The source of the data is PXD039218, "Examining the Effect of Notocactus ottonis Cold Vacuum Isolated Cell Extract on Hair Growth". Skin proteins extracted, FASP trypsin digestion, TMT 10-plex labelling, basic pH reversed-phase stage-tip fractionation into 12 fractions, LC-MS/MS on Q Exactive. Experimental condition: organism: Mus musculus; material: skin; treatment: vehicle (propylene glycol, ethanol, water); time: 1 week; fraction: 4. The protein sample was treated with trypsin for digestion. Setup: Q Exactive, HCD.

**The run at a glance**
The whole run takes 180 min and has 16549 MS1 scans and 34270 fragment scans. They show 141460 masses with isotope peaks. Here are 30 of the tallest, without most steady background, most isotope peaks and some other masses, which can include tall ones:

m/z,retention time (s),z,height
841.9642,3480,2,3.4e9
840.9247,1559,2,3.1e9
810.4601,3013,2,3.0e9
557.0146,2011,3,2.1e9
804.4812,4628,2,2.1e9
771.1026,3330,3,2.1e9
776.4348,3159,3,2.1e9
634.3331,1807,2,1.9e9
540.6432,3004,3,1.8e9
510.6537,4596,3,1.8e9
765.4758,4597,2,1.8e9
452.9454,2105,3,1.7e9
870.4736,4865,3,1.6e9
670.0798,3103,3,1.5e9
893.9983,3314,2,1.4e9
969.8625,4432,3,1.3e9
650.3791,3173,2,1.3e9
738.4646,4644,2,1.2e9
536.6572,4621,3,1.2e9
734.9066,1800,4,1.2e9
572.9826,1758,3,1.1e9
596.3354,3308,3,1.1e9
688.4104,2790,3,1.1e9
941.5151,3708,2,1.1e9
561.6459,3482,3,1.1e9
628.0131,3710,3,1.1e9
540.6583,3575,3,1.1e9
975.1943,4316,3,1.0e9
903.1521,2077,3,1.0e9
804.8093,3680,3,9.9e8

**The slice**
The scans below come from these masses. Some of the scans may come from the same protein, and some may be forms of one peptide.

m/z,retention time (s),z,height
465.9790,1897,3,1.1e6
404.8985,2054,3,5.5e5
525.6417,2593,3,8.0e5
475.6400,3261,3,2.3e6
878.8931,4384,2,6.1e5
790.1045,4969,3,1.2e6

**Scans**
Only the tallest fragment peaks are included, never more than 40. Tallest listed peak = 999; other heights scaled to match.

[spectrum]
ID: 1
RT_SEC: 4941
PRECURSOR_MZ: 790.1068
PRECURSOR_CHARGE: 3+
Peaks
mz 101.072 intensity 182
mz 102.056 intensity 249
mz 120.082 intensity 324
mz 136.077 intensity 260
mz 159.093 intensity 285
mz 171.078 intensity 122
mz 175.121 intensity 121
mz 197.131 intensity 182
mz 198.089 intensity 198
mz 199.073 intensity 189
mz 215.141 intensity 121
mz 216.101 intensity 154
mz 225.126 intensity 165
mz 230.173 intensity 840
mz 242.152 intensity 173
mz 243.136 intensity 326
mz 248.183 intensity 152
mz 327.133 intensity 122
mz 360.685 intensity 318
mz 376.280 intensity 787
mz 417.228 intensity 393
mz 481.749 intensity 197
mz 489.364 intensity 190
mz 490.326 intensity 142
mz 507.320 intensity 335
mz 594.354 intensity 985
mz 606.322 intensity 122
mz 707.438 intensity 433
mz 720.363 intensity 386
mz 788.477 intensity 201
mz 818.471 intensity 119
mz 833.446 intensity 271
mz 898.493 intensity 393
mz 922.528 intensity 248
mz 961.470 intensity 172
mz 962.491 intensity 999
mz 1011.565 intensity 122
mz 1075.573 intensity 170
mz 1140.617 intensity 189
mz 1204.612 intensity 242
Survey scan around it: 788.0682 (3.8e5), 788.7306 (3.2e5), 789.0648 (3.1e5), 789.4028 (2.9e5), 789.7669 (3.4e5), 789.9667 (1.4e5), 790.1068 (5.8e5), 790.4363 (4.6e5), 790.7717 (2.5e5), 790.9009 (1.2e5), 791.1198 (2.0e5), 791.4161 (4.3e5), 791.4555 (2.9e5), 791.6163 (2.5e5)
Matches: not identified

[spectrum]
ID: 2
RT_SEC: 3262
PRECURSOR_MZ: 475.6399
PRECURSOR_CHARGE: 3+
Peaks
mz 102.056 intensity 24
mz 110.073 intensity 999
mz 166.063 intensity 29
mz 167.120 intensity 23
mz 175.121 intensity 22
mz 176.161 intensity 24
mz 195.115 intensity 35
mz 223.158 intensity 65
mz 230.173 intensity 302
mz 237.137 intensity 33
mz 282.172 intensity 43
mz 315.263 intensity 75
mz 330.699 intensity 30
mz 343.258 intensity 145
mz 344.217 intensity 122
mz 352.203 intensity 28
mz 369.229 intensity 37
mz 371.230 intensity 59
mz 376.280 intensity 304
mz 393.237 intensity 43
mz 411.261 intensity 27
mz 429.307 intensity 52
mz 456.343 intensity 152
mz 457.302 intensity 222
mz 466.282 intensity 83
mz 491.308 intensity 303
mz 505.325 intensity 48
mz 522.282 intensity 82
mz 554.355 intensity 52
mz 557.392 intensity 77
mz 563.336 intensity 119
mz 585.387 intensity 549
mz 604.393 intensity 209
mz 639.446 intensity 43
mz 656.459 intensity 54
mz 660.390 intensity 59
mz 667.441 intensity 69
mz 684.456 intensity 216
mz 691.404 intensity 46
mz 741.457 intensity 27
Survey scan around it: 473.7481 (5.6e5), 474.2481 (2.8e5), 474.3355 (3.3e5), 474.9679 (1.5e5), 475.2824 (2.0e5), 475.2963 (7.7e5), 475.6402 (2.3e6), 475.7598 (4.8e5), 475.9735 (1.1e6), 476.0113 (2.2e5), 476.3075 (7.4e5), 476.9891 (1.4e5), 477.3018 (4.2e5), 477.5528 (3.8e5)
Matches:
* [TMT6plex]-ILEVHIDK[TMT6plex], probability 95%
Source protein: DnaJ homolog subfamily A member 1 (Dnaja1, P63037, Mus musculus)
Peak identities:
ion	m/z
E immonium	102.056
H immonium	110.073
intact tag	230.173
internal VH	237.137
a1	315.263
b1	343.258
y4^2	371.230
y1	376.280
b5^2	411.261
b2	456.343
y2	491.308
a3	557.392
b3	585.387
y3	604.393
a4	656.459
b4	684.456
y4	741.457

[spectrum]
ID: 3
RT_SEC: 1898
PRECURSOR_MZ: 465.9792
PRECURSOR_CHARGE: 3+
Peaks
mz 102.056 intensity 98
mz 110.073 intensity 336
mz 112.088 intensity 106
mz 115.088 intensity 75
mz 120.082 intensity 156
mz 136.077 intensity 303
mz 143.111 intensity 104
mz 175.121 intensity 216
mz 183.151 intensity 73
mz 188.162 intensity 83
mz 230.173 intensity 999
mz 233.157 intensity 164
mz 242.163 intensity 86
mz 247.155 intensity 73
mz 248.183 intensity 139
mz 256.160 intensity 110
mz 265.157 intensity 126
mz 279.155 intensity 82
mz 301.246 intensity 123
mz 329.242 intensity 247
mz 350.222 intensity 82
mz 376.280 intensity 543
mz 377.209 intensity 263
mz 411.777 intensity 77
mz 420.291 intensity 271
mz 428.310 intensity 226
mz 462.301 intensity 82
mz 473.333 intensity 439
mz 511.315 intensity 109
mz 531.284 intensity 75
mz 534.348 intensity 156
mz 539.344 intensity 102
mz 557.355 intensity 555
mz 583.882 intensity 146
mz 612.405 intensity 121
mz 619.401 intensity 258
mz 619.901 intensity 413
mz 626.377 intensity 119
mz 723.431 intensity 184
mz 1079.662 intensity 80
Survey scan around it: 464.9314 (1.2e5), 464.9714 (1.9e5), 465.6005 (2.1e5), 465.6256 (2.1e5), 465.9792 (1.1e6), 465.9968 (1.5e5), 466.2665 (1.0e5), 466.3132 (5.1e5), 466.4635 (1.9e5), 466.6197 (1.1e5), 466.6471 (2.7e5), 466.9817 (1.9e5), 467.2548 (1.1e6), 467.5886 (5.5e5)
Matches:
* [TMT6plex]-VVEPIRPK[TMT6plex], probability 99%
Source protein: 2-aminoethanethiol dioxygenase (Ado, Q6PDY2, Mus musculus)
Peak identities:
ion	m/z
E immonium	102.056
R-NH3 immonium	112.088
intact tag	230.173
a1	301.246
b1	329.242
y1	376.280
y5-NH3^2	411.777
y5^2	420.291
b2	428.310
b6^2	462.301
y2	473.333
y7^2	534.348
b3-H2O	539.344
b3	557.355
y3-NH3	612.405

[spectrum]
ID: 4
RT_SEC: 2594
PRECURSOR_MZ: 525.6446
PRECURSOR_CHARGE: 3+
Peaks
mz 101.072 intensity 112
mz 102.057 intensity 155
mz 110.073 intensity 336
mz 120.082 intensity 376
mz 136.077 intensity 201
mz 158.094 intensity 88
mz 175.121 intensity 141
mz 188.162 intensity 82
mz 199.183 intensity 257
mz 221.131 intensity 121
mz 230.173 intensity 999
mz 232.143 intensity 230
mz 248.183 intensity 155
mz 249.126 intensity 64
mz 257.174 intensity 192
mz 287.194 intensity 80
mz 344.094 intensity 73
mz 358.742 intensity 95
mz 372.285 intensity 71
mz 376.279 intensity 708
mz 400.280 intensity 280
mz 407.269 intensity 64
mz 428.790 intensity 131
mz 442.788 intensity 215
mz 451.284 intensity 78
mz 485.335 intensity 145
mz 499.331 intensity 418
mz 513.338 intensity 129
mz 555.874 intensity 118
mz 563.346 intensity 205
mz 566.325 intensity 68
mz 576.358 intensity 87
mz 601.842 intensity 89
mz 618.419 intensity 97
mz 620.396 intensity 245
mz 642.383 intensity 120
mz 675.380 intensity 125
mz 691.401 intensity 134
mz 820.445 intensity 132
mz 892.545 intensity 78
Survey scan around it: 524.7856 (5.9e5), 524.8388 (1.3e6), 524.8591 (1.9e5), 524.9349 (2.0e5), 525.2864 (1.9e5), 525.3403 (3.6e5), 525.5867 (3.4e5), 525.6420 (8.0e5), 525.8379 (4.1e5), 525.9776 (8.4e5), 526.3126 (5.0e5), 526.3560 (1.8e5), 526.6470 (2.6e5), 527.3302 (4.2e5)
Matches:
* [TMT6plex]-GLYQELEHK[TMT6plex], probability 90%
Source protein: Inactive ADP-ribosyltransferase ARH2 (Adprhl1, Q8BGK2, Mus musculus)
Peak identities:
ion	m/z
Q immonium	101.072
E immonium	102.057
H immonium	110.073
Y immonium	136.077
intact tag	230.173
y2^2	257.174
b1	287.194
a2	372.285
y1	376.279
b2	400.280
y2	513.338
b3	563.346
y3	642.383
b4	691.401
b5	820.445

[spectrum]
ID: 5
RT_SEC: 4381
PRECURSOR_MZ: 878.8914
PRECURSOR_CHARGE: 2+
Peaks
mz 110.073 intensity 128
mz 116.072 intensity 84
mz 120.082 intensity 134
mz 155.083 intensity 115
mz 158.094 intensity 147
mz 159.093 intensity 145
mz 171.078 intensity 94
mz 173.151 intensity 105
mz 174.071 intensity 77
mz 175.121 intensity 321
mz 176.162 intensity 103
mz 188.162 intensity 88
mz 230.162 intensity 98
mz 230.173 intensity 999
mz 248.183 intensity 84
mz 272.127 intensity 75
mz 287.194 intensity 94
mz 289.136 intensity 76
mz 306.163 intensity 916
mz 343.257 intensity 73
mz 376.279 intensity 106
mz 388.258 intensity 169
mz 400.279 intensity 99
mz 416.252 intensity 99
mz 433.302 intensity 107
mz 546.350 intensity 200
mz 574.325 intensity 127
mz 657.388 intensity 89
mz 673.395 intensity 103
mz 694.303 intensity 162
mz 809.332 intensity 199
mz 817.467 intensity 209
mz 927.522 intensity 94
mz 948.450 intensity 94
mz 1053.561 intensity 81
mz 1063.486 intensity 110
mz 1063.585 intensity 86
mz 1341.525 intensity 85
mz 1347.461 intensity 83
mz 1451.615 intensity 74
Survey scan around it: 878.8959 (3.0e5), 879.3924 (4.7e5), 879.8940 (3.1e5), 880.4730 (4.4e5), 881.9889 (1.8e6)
Matches:
* [TMT6plex]-WGTVC[Carbamidomethyl]DDSWDMR, probability 99%
Source protein: Soluble scavenger receptor cysteine-rich domain-containing protein SSC5D (Ssc5d, Q8BV57, Mus musculus)
Peak identities:
ion	m/z
y1-NH3	158.094
W immonium	159.093
y1	175.121
intact tag	230.173
y2-NH3	289.136
y2	306.163
a1	388.258
b1	416.252
b3	574.325
b4	673.395
y5	694.303
y6	809.332
b6	948.450
b7	1063.486
y11	1341.525
b10	1451.615

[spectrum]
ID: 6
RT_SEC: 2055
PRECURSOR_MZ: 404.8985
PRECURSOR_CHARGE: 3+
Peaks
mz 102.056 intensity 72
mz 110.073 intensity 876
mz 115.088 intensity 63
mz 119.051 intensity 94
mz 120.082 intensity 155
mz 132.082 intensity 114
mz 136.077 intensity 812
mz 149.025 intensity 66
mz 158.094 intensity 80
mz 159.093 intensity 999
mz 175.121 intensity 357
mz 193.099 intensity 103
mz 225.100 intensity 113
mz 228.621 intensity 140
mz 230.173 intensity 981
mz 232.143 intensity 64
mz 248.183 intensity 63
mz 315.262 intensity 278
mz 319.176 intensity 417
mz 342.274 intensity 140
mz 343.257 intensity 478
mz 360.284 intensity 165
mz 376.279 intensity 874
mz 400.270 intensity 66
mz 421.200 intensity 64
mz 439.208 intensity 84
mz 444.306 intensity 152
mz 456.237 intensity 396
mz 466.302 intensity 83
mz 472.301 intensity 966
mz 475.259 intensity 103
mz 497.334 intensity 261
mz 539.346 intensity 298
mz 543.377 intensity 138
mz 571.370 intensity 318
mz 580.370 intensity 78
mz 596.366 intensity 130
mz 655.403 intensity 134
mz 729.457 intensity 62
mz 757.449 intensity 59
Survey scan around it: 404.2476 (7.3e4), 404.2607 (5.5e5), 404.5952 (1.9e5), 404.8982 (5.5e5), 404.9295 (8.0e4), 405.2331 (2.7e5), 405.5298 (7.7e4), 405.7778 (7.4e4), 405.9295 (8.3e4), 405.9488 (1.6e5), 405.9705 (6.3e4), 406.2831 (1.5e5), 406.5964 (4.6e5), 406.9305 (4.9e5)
Matches:
* [TMT6plex]-LEVWHSGR, probability 99%
Source protein: Soluble scavenger receptor cysteine-rich domain-containing protein SSC5D (Ssc5d, Q8BV57, Mus musculus)
Peak identities:
ion	m/z
E immonium	102.056
H immonium	110.073
y1-NH3	158.094
W immonium	159.093
y1	175.121
internal HS	225.100
y4^2	228.621
intact tag	230.173
y2	232.143
a1	315.262
y3	319.176
b1	343.257
y4-NH3	439.208
a2	444.306
y4	456.237
b2	472.301
a3	543.377
b3	571.370
a4	729.457
b4	757.449

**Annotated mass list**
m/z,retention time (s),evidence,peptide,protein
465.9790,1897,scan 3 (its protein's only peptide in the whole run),[TMT6plex]-VVEPIRPK[TMT6plex],Ado (rests on one peptide)
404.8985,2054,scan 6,[TMT6plex]-LEVWHSGR,Ssc5d
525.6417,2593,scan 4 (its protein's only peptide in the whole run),[TMT6plex]-GLYQELEHK[TMT6plex],Adprhl1 (rests on one peptide)
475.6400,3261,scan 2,[TMT6plex]-ILEVHIDK[TMT6plex],Dnaja1
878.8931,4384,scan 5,[TMT6plex]-WGTVC[Carbamidomethyl]DDSWDMR,Ssc5d
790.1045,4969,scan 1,not assigned,-

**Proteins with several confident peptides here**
- Scans 5 and 6: 2 peptides of Soluble scavenger receptor cysteine-rich domain-containing protein SSC5D (Ssc5d, Q8BV57, Mus musculus). These scans cover residues 33-40 and 485-496 of its 1371 residues.